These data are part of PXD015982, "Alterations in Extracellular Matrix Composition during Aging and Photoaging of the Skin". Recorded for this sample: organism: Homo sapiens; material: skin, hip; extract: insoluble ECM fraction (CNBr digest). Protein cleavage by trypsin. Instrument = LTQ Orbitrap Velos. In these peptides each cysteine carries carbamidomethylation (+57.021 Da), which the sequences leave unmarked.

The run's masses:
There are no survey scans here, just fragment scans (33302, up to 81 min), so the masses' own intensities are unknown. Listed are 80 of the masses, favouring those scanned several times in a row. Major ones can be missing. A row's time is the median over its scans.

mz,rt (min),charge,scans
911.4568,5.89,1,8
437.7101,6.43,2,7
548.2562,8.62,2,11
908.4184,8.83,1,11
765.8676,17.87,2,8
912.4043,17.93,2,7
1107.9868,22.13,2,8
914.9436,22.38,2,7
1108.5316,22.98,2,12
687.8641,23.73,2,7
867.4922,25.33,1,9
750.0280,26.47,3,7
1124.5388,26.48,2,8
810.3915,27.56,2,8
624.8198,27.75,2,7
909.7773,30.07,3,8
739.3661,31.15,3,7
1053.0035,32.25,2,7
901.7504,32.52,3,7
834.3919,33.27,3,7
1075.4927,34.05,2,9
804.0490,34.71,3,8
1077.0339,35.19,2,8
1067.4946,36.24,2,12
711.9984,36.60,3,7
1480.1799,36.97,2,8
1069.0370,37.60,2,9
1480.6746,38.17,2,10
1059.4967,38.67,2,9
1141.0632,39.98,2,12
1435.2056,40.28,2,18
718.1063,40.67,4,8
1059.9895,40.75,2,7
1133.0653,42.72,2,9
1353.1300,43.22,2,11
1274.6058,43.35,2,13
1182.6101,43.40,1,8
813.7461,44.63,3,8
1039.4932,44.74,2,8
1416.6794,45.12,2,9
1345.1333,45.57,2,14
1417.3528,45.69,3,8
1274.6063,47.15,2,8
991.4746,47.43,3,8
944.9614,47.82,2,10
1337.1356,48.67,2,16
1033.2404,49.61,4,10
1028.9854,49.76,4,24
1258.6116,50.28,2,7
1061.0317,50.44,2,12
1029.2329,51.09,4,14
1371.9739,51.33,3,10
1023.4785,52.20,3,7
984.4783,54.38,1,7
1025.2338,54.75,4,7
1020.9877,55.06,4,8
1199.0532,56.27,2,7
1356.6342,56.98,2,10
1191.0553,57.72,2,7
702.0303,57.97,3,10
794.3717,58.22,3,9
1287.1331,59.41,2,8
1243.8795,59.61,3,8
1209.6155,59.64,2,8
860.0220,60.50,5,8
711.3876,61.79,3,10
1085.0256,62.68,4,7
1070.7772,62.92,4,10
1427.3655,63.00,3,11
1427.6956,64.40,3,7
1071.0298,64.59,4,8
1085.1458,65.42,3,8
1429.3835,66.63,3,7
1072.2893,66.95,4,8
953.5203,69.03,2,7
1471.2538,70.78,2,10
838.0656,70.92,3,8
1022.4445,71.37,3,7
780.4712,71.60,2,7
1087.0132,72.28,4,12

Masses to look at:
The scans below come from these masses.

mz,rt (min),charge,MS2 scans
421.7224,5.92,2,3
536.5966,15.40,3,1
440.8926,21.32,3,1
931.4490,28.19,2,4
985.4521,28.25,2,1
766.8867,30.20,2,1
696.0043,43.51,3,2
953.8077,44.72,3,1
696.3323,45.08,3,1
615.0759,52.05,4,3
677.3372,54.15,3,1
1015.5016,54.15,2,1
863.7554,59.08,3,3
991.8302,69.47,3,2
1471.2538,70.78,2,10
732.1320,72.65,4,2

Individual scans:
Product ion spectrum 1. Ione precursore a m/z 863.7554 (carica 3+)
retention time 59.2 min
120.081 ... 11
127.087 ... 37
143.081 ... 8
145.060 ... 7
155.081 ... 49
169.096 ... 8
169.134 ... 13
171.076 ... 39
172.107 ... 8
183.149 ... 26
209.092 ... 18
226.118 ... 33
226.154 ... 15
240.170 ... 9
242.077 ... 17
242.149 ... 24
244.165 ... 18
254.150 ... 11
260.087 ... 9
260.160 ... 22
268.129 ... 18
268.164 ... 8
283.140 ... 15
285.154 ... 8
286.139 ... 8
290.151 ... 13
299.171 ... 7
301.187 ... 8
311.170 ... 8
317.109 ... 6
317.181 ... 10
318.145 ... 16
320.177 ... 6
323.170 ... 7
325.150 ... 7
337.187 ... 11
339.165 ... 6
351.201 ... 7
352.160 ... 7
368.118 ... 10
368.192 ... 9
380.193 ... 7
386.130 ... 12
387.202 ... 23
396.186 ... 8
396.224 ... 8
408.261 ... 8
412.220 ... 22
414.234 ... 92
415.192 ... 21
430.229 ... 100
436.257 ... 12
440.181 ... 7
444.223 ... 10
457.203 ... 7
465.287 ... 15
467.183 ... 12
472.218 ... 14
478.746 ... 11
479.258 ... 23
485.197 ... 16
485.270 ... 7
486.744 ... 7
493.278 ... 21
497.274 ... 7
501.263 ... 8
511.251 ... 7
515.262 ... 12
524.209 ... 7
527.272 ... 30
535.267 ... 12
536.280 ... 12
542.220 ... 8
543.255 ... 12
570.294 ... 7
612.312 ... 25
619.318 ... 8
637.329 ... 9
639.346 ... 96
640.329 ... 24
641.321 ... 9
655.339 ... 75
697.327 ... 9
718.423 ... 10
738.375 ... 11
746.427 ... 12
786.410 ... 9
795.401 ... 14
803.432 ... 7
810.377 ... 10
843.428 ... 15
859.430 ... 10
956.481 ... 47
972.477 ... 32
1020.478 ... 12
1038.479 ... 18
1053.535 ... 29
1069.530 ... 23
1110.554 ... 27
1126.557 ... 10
Candidate: no confident match

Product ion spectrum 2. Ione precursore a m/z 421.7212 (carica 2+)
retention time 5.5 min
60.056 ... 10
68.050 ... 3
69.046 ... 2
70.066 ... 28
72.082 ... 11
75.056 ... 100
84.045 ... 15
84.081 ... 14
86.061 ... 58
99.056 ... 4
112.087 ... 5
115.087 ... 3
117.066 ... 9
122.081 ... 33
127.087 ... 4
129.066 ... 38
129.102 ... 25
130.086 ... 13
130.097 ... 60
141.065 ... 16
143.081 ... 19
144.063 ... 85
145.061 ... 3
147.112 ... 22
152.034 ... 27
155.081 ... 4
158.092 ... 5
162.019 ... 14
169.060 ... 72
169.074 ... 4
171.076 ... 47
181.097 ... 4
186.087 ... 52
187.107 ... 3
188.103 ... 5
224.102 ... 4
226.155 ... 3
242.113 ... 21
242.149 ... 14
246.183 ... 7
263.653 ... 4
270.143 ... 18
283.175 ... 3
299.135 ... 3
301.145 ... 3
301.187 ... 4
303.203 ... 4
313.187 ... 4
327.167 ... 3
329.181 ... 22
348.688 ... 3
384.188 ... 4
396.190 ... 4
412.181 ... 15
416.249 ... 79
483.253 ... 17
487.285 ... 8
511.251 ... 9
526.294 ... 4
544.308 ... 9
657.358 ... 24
Candidate: GQP[Oxidation]GAP[Oxidation]GVK [probable]
Fragment matches:
mz,ion
70.066,imm P
72.082,imm V
84.045,imm Q-NH3
84.081,imm K-NH3
129.102,y1-H2O
130.086,y1-NH3
147.112,y1
158.092,a2
169.060,b2-NH3
186.087,b2
242.113,internal P[Oxidation]GA
246.183,y2
270.143,internal P[Oxidation]GV
299.135,b3
303.203,y3
329.181,y7++
412.181,internal P[Oxidation]GAP[Oxidation]G
416.249,y4
487.285,y5
511.251,internal P[Oxidation]GAP[Oxidation]GV
544.308,y6
657.358,y7

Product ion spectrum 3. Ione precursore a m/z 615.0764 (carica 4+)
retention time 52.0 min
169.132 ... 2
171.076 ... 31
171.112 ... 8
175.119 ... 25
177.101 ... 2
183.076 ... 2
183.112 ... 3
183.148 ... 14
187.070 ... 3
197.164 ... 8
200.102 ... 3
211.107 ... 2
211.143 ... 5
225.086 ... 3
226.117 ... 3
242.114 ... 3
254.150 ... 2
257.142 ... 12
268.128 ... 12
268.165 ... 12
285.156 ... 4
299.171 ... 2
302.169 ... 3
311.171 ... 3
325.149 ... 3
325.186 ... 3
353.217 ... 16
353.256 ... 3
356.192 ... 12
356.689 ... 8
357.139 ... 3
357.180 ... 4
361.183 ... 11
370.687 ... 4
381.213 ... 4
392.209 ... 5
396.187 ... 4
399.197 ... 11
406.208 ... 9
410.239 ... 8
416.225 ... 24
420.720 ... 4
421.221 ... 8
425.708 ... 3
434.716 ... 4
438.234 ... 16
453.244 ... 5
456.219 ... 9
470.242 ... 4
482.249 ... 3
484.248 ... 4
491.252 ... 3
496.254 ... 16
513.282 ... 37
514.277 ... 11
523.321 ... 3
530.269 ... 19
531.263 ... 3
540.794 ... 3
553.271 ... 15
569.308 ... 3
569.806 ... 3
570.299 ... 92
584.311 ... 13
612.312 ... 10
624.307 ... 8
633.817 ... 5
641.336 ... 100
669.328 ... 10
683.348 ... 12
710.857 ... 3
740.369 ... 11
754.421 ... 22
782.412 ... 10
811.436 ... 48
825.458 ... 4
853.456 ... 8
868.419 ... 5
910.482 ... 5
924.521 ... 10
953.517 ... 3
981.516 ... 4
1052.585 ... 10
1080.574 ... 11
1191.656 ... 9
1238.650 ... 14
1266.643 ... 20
Candidate: GERGLP[Oxidation]GVAGAVGEP[Oxidation]GPLGIAGPP[Oxidation]GAR [uncertain] / GERGLP[Oxidation]GVAGAVGEPGP[Oxidation]LGIAGPP[Oxidation]GAR [outside chance]
The fragments leave the site open.
Fragment matches, assuming the first:
mz,ion
171.076,internal P[Oxidation]G
171.112,internal GL
175.119,y1
183.112,internal PP[Oxidation]-CO
183.148,internal PL-CO
187.070,b2
200.102,y4-NH3++
211.107,internal PP[Oxidation]
211.143,internal PL
226.117,internal AGP
242.114,internal P[Oxidation]GA
257.142,b5++
268.128,internal P[Oxidation]GP
268.165,internal GPL
285.156,internal GVAG
299.171,internal VAGA
325.149,internal GPP[Oxidation]G
325.186,internal GPLG
357.139,internal GEP[Oxidation]G
381.213,internal P[Oxidation]GPL
399.197,y4-NH3
416.225,y4
438.234,internal P[Oxidation]GPLG
482.249,b11-H2O++
491.252,b11++
496.254,b5-NH3
513.282,b5
540.794,b12++
553.271,y6-NH3
569.308,b13++
569.806,b13++ isotope
570.299,y6
624.307,y7-NH3
633.817,b14++
641.336,y7
683.348,b7
754.421,y8
782.412,b8
811.436,y9
825.458,a9
853.456,b9
910.482,b10
924.521,y10
953.517,a11
981.516,b11
1052.585,a12
1080.574,b12
1191.656,y13
1238.650,a14
1266.643,b14

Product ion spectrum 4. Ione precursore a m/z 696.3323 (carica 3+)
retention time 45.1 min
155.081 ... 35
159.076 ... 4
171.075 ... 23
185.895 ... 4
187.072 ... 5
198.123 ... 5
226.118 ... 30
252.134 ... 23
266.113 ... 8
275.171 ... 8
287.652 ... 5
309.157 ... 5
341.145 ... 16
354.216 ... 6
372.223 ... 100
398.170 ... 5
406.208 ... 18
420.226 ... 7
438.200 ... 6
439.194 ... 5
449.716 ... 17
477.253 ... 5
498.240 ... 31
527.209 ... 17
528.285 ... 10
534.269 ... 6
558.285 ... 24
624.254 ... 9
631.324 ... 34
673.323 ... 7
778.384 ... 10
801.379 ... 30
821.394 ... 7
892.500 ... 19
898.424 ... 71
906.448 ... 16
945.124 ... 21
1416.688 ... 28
Candidate: GEPGPPGPAGFAGPPGADGQ[Deamidated]PGAK [probable]
Fragment matches:
mz,ion
155.081,internal PG
159.076,a2
187.072,b2
226.118,internal GPA
252.134,internal PGP
266.113,b3-H2O
275.171,y3
309.157,internal GPPG
341.145,b4
354.216,y4-H2O
372.223,y4
406.208,internal PGPPG
420.226,internal PPGPA
438.200,b5
449.716,y10++
498.240,y11++
527.209,internal PGADGQ[Deamidated]
558.285,y6
673.323,y7
801.379,y9
898.424,y10

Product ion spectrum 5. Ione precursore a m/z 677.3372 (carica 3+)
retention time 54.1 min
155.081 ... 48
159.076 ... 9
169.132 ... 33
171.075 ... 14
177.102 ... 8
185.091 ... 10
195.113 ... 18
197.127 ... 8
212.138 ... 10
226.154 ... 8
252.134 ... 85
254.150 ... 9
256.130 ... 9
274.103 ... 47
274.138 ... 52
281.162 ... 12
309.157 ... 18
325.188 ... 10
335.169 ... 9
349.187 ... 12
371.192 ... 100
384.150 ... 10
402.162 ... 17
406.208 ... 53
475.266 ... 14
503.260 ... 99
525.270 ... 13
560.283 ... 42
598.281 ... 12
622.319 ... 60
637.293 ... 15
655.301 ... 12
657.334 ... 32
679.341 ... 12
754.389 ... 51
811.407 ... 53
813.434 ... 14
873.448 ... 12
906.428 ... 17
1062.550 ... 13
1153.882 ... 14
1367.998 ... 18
Candidate: TGDAGPVGPPGPPGPPGPPGPPSA [secure]
Fragment matches:
mz,ion
159.076,b2
252.134,internal GPP
254.150,internal GPV
256.130,y3-H2O
274.103,b3
274.138,y3
309.157,internal GPPG
325.188,internal AGPV
349.187,internal PPGP
371.192,y4
384.150,b5-H2O
402.162,b5
406.208,internal PGPPG
503.260,internal PPGPPG
525.270,y6
598.281,b7
622.319,y7
637.293,b8-H2O
655.301,b8
679.341,y8
873.448,y10
906.428,b11

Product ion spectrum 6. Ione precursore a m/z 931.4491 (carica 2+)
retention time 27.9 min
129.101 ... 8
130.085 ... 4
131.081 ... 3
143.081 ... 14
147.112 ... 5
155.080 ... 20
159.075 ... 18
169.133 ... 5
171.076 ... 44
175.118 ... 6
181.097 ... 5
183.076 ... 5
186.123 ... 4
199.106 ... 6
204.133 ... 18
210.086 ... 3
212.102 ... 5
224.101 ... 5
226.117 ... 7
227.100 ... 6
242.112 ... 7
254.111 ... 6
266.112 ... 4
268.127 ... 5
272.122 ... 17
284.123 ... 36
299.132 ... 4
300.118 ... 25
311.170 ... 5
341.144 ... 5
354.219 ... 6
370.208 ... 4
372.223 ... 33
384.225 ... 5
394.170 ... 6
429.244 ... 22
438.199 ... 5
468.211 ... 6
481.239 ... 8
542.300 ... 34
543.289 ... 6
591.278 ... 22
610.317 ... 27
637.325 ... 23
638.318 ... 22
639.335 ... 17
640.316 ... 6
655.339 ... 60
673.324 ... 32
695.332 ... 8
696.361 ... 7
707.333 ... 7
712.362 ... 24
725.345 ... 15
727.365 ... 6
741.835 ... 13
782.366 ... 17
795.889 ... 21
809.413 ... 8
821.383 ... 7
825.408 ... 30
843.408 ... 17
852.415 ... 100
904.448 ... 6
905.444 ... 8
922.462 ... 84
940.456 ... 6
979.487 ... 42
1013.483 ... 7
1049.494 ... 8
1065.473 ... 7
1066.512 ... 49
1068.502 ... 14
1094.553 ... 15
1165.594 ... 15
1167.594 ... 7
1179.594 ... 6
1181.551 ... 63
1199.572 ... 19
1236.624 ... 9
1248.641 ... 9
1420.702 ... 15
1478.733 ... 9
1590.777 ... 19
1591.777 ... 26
Candidate: TGP[Oxidation]P[Oxidation]GPSGISGPP[Oxidation]GP[Oxidation]P[Oxidation]GPAGK [favoured]
Fragment matches:
mz,ion
129.101,y1-H2O
130.085,y1-NH3
131.081,a2
143.081,internal GP[Oxidation]-CO
147.112,y1
155.080,internal GP
159.075,b2
171.076,internal GP[Oxidation]
186.123,y2-H2O
199.106,internal P[Oxidation]P[Oxidation]-CO
204.133,y2
224.101,internal GPS-H2O
226.117,internal GPA
227.100,internal P[Oxidation]P[Oxidation]
242.112,internal GPS
254.111,b3-H2O
268.127,internal P[Oxidation]GP
272.122,b3
284.123,internal GP[Oxidation]P[Oxidation]
299.132,internal GPSG
341.144,internal GP[Oxidation]P[Oxidation]G
372.223,y4
429.244,y5
468.211,internal P[Oxidation]P[Oxidation]GPS
638.318,y7-NH3
655.339,y7
695.332,y8-NH3
712.362,y8
795.889,y18++
825.408,y9
843.408,y19-H2O++
852.415,y19++
905.444,y10-NH3
922.462,y10
979.487,y11
1049.494,y12-NH3
1066.512,y12
1179.594,y13
1236.624,y14
1420.702,y16
1590.777,y18
1591.777,y18 isotope

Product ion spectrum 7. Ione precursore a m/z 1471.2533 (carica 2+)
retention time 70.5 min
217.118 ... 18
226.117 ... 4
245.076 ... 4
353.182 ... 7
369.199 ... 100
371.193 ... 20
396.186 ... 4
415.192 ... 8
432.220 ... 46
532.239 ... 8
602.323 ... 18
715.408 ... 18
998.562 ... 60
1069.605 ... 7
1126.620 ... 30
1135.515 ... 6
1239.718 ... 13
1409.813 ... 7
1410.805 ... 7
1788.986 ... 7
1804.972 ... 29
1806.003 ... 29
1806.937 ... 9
Candidate: GPSGEAGTAGPP[Oxidation]GTPGPQGLLGAP[Oxidation]GILGLP[Oxidation]GSR [outside chance] / GPSGEAGTAGPPGTP[Oxidation]GPQGLLGAP[Oxidation]GILGLP[Oxidation]GSR [outside chance]
The fragments leave the site open.
Fragment matches, assuming the first:
mz,ion
226.117,internal PQ
353.182,internal TPGP
371.193,internal LP[Oxidation]GS
415.192,y4-NH3
432.220,y4
602.323,y6
715.408,y7
998.562,y10
1069.605,y11
1126.620,y12
1135.515,b14-H2O
1239.718,y13
1409.813,y15
1410.805,y15 isotope
1788.986,y19

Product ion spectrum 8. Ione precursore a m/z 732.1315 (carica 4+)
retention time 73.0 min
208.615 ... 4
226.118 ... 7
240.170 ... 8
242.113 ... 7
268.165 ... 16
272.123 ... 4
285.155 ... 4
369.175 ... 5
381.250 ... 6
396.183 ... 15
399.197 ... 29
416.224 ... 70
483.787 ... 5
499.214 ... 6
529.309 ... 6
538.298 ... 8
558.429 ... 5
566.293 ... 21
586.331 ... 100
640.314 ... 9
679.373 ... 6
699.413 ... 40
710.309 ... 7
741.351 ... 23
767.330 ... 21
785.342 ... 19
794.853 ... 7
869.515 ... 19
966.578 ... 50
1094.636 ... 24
Candidate: GPSGEAGTAGPP[Oxidation]GTP[Oxidation]GPQGLLGAPGILGLPGSR [outside chance]
Fragment matches:
mz,ion
208.615,y4++
226.118,internal PQ
242.113,b3
268.165,internal PGI
272.123,internal P[Oxidation]GT
285.155,y6-NH3++
369.175,internal PP[Oxidation]GT
381.250,internal PGIL
399.197,y4-NH3
416.224,y4
483.787,y10++
499.214,b6
529.309,y5
566.293,internal P[Oxidation]GPQGL
586.331,y6
699.413,y7
710.309,b9-H2O
767.330,b10-H2O
785.342,b10
869.515,y9
966.578,y10
1094.636,y12

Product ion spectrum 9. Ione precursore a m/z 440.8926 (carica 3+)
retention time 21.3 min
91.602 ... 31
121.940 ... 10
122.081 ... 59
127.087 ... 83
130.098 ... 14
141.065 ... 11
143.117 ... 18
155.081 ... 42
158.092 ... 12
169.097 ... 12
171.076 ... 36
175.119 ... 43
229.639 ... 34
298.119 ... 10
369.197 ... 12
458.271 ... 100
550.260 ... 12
Candidate: GPP[Oxidation]GPAGANGAP[Oxidation]GLR [outside chance]
Fragment matches:
mz,ion
127.087,a2
155.081,b2
158.092,y1-NH3
169.097,internal PA
171.076,internal P[Oxidation]G
175.119,y1
229.639,y4++
458.271,y4
550.260,b7

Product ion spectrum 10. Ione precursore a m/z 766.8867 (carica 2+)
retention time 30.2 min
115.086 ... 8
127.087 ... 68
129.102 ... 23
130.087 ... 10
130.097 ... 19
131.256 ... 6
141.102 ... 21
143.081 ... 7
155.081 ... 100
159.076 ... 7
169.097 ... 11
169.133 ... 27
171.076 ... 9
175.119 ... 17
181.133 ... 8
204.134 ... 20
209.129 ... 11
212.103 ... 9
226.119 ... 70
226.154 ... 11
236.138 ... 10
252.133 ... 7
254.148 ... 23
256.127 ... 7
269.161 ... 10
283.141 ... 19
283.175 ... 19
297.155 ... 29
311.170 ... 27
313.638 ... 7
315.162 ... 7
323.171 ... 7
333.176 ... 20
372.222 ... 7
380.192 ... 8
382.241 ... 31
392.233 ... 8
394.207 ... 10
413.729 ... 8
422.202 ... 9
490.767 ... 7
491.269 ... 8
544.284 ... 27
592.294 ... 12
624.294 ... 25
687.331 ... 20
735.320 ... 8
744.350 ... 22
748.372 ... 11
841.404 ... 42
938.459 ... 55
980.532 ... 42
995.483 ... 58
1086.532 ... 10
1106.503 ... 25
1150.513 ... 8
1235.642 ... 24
Candidate: GPVGVQGPPGPAGEEGK [secure]
Fragment matches:
mz,ion
127.087,a2
129.102,y1-H2O
130.087,y1-NH3
141.102,internal PA-CO
155.081,b2
169.097,internal PA
204.134,y2
226.119,internal GPA
226.154,a3
236.138,b3-H2O
252.133,internal GPP
254.148,b3
283.141,internal QGP
283.175,a4
311.170,b4
315.162,y3-H2O
323.171,internal PGPA
333.176,y3
380.192,internal QGPP
392.233,b5-H2O
687.331,y7
744.350,y8
841.404,y9
938.459,y10
995.483,y11
1106.503,y12-NH3

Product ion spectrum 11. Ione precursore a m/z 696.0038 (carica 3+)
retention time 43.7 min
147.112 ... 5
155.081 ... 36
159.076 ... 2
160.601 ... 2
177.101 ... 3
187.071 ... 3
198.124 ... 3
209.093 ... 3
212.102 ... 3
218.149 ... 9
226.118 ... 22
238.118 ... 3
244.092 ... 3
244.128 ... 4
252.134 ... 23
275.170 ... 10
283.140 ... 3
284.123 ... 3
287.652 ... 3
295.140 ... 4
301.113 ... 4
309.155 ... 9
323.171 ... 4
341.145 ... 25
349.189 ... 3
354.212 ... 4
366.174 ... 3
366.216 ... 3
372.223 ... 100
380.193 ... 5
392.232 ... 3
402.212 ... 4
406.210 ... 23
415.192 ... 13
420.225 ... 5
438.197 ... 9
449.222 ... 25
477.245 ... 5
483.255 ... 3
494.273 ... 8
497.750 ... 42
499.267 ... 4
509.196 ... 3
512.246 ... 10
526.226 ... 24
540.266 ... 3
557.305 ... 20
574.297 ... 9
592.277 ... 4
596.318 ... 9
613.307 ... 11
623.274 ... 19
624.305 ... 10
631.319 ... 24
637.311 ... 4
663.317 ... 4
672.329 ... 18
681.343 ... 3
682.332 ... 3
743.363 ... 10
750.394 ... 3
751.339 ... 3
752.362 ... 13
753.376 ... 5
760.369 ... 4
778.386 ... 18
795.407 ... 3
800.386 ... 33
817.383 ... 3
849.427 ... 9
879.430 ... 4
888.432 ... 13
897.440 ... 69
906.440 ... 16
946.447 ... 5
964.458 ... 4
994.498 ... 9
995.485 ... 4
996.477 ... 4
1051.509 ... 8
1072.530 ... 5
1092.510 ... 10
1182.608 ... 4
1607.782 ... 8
Relative to scan 4, this peptide measures about 0.99 Da lighter. The peaks in common include scan 4's b2, b4, b5, y3 and y4. Shifted by that mass, divided by the ion's charge: scan 4's y6 to 557.305, y7 to 672.329, y9 to 800.386, y10 to 897.440, y10++ to 449.222.
Candidate: GEPGPPGPAGFAGPPGADGQPGAK [secure]
Fragment matches:
mz,ion
147.112,y1
155.081,internal PG
159.076,a2
187.071,b2
198.124,internal QP-CO
218.149,y2
226.118,internal QP
244.092,internal GAD
252.134,internal PGP
275.170,y3
283.140,internal GQP
284.123,b3
301.113,internal DGQ
309.155,internal GPPG
323.171,internal PGPA
341.145,b4
349.189,internal PGPP
354.212,y4-H2O
372.223,y4
380.193,internal PGPAG
406.210,internal PGPPG
420.225,internal PPGPA
438.197,b5
449.222,y10++
477.245,internal PPGPAG
483.255,y5-NH3
497.750,y11++
526.226,internal PGADGQ
557.305,y6
592.277,b7
672.329,y7
743.363,y8
760.369,b9
800.386,y9
817.383,b10
879.430,y10-H2O
897.440,y10
946.447,b11-H2O
964.458,b11
994.498,y11
1051.509,y12
1092.510,b13

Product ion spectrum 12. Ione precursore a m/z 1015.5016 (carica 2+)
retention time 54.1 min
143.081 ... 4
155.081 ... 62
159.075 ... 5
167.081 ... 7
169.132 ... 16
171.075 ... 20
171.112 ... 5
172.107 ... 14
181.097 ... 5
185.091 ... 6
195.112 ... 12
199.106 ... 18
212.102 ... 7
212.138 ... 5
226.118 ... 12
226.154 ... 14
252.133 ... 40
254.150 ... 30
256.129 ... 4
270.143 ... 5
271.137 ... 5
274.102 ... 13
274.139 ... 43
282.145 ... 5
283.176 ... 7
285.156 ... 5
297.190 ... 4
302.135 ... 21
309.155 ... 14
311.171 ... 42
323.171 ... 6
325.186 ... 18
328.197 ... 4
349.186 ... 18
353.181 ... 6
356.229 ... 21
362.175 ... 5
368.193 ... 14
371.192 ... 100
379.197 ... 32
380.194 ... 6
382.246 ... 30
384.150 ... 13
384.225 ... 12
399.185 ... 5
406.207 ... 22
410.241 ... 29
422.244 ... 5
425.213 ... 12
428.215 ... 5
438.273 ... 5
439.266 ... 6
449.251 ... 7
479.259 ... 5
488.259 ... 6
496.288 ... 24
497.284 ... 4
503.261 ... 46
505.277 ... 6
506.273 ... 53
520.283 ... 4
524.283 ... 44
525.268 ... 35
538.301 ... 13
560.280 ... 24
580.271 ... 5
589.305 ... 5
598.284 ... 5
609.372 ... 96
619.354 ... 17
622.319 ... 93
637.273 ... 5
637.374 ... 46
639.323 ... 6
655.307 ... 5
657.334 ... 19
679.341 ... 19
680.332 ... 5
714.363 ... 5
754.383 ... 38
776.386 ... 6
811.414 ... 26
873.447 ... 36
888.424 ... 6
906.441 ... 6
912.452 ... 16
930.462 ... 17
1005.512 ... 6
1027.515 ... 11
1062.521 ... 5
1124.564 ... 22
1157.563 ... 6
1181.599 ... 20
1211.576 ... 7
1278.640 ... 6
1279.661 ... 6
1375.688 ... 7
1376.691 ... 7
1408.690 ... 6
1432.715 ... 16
Same neutral mass as scan 5, at another charge and at about the same time. Shared peaks include that scan's b8, b11, y3, y4, y6, y7, y8 and y10.
Candidate: TGDAGPVGPPGPPGPPGPPGPPSA [secure]
Fragment matches:
mz,ion
159.075,b2
226.118,internal AGP
252.133,internal GPP
254.150,internal GPV
256.129,y3-H2O
274.102,b3
274.139,y3
282.145,internal PPS
309.155,internal GPPG
311.171,internal GPVG
325.186,internal AGPV
349.186,internal PPGP
353.181,y4-H2O
371.192,y4
384.150,b5-H2O
406.207,internal PGPPG
428.215,y5
503.261,internal PPGPPG
505.277,internal PVGPPG
525.268,y6
580.271,b7-H2O
598.284,b7
622.319,y7
655.307,b8
679.341,y8
776.386,y9
873.447,y10
888.424,b11-H2O
906.441,b11
912.452,y11-H2O
930.462,y11
1027.515,y12
1124.564,y13
1157.563,b14
1181.599,y14
1278.640,y15
1375.688,y16
1376.691,y16 isotope
1408.690,b17
1432.715,y17

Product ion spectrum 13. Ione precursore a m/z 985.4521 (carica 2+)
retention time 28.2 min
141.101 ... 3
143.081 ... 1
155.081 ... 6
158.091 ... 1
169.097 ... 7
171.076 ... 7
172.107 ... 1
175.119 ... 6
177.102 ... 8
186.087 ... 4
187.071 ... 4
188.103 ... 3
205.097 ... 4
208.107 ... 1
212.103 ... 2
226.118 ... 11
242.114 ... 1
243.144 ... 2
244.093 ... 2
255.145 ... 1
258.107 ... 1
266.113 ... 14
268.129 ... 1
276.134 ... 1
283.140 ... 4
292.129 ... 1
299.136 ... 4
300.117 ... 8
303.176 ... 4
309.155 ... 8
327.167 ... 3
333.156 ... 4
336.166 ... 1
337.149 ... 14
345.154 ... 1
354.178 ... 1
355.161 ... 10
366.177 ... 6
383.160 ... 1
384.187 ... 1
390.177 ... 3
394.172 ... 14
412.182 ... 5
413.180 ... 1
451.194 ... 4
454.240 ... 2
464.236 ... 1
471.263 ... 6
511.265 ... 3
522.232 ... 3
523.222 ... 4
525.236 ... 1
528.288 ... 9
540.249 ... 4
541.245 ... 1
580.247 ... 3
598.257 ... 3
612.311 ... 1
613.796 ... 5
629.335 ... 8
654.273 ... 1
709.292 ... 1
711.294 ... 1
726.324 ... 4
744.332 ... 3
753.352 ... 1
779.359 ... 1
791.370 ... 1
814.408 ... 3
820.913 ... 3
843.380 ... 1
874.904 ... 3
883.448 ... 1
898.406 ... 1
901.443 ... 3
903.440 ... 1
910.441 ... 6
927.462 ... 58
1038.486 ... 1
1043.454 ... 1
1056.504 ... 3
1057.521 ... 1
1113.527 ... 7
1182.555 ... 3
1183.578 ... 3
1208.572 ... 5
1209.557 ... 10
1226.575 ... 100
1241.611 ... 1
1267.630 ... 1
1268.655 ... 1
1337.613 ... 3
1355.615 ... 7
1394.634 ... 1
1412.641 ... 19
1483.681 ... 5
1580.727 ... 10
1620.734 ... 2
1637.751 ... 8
Candidate: GFQGPAGEP[Oxidation]GEP[Oxidation]GQTGPAGAR [probable]
Fragment matches:
mz,ion
141.101,internal PA-CO
143.081,internal P[Oxidation]G-CO
155.081,internal GP
158.091,y1-NH3
169.097,internal PA
171.076,internal P[Oxidation]G
175.119,y1
177.102,a2
186.087,internal QG
187.071,internal GE
205.097,b2
226.118,internal GPA
258.107,internal AGE
276.134,internal FQ
283.140,internal QGP
299.136,internal P[Oxidation]GQ
300.117,internal GEP[Oxidation]
303.176,y3
327.167,internal TGPA
333.156,b3
354.178,internal QGPA
355.161,internal PAGE
384.187,internal QTGP
390.177,b4
454.240,y5-NH3
464.236,y10++
471.263,y5
511.265,y6-NH3
528.288,y6
541.245,b6-NH3
598.257,b7-NH3
612.311,y7-NH3
613.796,y13++
629.335,y7
726.324,b8-H2O
744.332,b8
814.408,y9
874.904,y19-NH3++
910.441,y10-NH3
927.462,y10
1038.486,y11-H2O
1056.504,y11
1113.527,y12
1208.572,y13-H2O
1209.557,y13-NH3
1226.575,y13
1337.613,y14-H2O
1355.615,y14
1394.634,y15-H2O
1412.641,y15
1483.681,y16
1580.727,y17
1620.734,y18-NH3
1637.751,y18

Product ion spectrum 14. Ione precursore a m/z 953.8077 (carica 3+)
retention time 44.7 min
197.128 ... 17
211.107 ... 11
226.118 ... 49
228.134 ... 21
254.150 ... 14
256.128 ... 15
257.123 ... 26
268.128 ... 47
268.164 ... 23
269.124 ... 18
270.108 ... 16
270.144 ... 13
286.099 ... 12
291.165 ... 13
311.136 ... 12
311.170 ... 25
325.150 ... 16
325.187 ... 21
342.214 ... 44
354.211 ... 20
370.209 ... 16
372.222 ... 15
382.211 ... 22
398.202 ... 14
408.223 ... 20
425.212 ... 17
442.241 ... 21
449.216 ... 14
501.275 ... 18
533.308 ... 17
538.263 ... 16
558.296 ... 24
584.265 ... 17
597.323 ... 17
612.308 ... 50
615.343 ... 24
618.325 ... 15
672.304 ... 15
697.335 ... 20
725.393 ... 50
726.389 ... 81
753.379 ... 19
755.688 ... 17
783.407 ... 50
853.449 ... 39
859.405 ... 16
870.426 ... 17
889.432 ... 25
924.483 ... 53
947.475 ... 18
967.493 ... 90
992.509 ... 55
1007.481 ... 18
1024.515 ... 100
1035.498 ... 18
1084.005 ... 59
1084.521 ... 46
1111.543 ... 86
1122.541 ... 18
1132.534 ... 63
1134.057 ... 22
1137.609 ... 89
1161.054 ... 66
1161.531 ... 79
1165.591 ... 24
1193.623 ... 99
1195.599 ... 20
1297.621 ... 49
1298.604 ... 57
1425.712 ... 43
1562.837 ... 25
Candidate: no peptide assigned

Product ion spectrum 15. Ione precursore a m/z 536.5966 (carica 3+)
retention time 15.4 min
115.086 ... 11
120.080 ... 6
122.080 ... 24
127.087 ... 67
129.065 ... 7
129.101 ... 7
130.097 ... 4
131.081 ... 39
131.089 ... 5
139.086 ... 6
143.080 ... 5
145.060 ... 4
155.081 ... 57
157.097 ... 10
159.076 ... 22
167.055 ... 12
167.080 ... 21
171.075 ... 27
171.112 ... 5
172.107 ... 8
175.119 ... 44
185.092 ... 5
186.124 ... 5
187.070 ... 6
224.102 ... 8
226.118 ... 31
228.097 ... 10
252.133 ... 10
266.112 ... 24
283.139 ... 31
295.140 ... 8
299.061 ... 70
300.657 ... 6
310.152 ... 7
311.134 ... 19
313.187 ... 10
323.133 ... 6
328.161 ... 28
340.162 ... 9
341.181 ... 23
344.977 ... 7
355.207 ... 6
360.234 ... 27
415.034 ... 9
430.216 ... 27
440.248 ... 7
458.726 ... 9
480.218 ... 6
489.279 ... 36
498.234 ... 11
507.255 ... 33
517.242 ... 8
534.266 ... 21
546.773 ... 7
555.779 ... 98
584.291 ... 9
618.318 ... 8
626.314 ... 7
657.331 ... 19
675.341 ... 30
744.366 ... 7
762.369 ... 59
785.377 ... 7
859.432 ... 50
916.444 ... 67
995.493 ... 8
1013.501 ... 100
Candidate: SAGPQGPPGPSGEEGKR [secure]
Fragment matches:
mz,ion
127.087,internal GP-CO
129.065,internal AG
131.081,a2
145.060,internal SG
155.081,internal GP
157.097,internal PS-CO
159.076,b2
167.080,internal PS-H2O
172.107,y3-NH3++
175.119,y1
185.092,internal PS
186.124,internal GK
187.070,internal GE
226.118,internal PQ
252.133,internal GPP
283.139,internal GPQ
295.140,b4-H2O
300.657,y5-H2O++
340.162,internal GPQG
360.234,y3
430.216,y8++
458.726,y9++
480.218,b6-H2O
489.279,y4
498.234,b6
507.255,y10++
534.266,internal PQGPPG
546.773,y11-H2O++
555.779,y11++
584.291,y12++
618.318,y5
657.331,y6-H2O
675.341,y6
744.366,y7-H2O
762.369,y7
859.432,y8
916.444,y9
995.493,y10-H2O
1013.501,y10

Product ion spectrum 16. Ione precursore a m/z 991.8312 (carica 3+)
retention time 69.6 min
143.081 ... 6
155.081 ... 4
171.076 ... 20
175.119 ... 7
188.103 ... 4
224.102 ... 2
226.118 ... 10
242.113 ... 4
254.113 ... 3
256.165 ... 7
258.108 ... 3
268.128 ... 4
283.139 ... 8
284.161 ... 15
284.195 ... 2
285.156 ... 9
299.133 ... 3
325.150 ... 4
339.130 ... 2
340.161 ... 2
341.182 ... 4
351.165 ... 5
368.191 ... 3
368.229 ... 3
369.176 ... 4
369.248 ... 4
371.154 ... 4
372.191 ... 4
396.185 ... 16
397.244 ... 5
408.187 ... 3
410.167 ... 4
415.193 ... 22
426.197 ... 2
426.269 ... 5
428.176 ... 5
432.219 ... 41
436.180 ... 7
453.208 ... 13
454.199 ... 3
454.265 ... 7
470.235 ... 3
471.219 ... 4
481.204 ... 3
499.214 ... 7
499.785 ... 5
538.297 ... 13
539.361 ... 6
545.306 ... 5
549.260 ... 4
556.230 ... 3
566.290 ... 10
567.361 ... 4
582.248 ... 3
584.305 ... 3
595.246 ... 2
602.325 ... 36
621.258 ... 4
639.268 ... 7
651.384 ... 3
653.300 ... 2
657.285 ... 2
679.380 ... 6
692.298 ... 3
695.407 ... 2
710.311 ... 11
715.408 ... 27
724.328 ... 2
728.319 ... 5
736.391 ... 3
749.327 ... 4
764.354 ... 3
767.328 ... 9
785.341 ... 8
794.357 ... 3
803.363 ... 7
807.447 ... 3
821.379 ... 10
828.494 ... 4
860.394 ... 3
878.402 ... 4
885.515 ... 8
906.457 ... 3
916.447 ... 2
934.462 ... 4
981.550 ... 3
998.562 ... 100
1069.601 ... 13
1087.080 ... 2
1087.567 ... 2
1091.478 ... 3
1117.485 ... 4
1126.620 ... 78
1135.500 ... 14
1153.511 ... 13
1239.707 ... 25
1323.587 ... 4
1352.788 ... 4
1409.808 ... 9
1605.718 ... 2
Candidate: GPSGEAGTAGPP[Oxidation]GTP[Oxidation]GP[Oxidation]QGLLGAP[Oxidation]GILGLP[Oxidation]GSR [favoured]
Fragment matches:
mz,ion
143.081,internal P[Oxidation]G-CO
155.081,b2
171.076,internal P[Oxidation]G
175.119,y1
224.102,b3-H2O
226.118,internal AGP
242.113,b3
258.108,internal GEA
268.128,internal GPP[Oxidation]
284.161,internal P[Oxidation]GI
284.195,internal GLL
299.133,b4
325.150,internal GPP[Oxidation]G
341.182,internal GLP[Oxidation]G
369.176,internal PP[Oxidation]GT
371.154,internal PSGE
397.244,internal P[Oxidation]GIL
410.167,b5-H2O
415.193,y4-NH3
428.176,b5
432.219,y4
454.265,internal P[Oxidation]GILG
471.219,a6
481.204,b6-H2O
499.214,b6
499.785,y10++
545.306,y5
556.230,b7
602.325,y6
639.268,b8-H2O
657.285,b8
710.311,b9-H2O
715.408,y7
728.319,b9
767.328,b10-H2O
785.341,b10
828.494,y8
885.515,y9
998.562,y10
1069.601,y11
1126.620,y12
1135.500,b14-H2O
1153.511,b14
1239.707,y13
1323.587,b16
1352.788,y14
1409.808,y15

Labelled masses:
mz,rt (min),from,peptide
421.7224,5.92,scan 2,GQP[Oxidation]GAP[Oxidation]GVK
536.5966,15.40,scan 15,SAGPQGPPGPSGEEGKR
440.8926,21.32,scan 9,GPP[Oxidation]GPAGANGAP[Oxidation]GLR (only a guess)
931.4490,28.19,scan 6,TGP[Oxidation]P[Oxidation]GPSGISGPP[Oxidation]GP[Oxidation]P[Oxidation]GPAGK (uncertain)
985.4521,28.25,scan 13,GFQGPAGEP[Oxidation]GEP[Oxidation]GQTGPAGAR
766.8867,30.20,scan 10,GPVGVQGPPGPAGEEGK
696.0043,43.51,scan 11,GEPGPPGPAGFAGPPGADGQPGAK
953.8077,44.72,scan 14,unknown
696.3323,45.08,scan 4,GEPGPPGPAGFAGPPGADGQ[Deamidated]PGAK
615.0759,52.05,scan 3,GERGLP[Oxidation]GVAGAVGEP[Oxidation]GPLGIAGPP[Oxidation]GAR (uncertain)
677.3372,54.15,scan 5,TGDAGPVGPPGPPGPPGPPGPPSA
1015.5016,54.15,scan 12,TGDAGPVGPPGPPGPPGPPGPPSA
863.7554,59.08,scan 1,unknown
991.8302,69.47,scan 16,GPSGEAGTAGPP[Oxidation]GTP[Oxidation]GP[Oxidation]QGLLGAP[Oxidation]GILGLP[Oxidation]GSR (uncertain)
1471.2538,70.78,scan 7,GPSGEAGTAGPP[Oxidation]GTPGPQGLLGAP[Oxidation]GILGLP[Oxidation]GSR (only a guess)
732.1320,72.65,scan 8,GPSGEAGTAGPP[Oxidation]GTP[Oxidation]GPQGLLGAPGILGLPGSR (only a guess)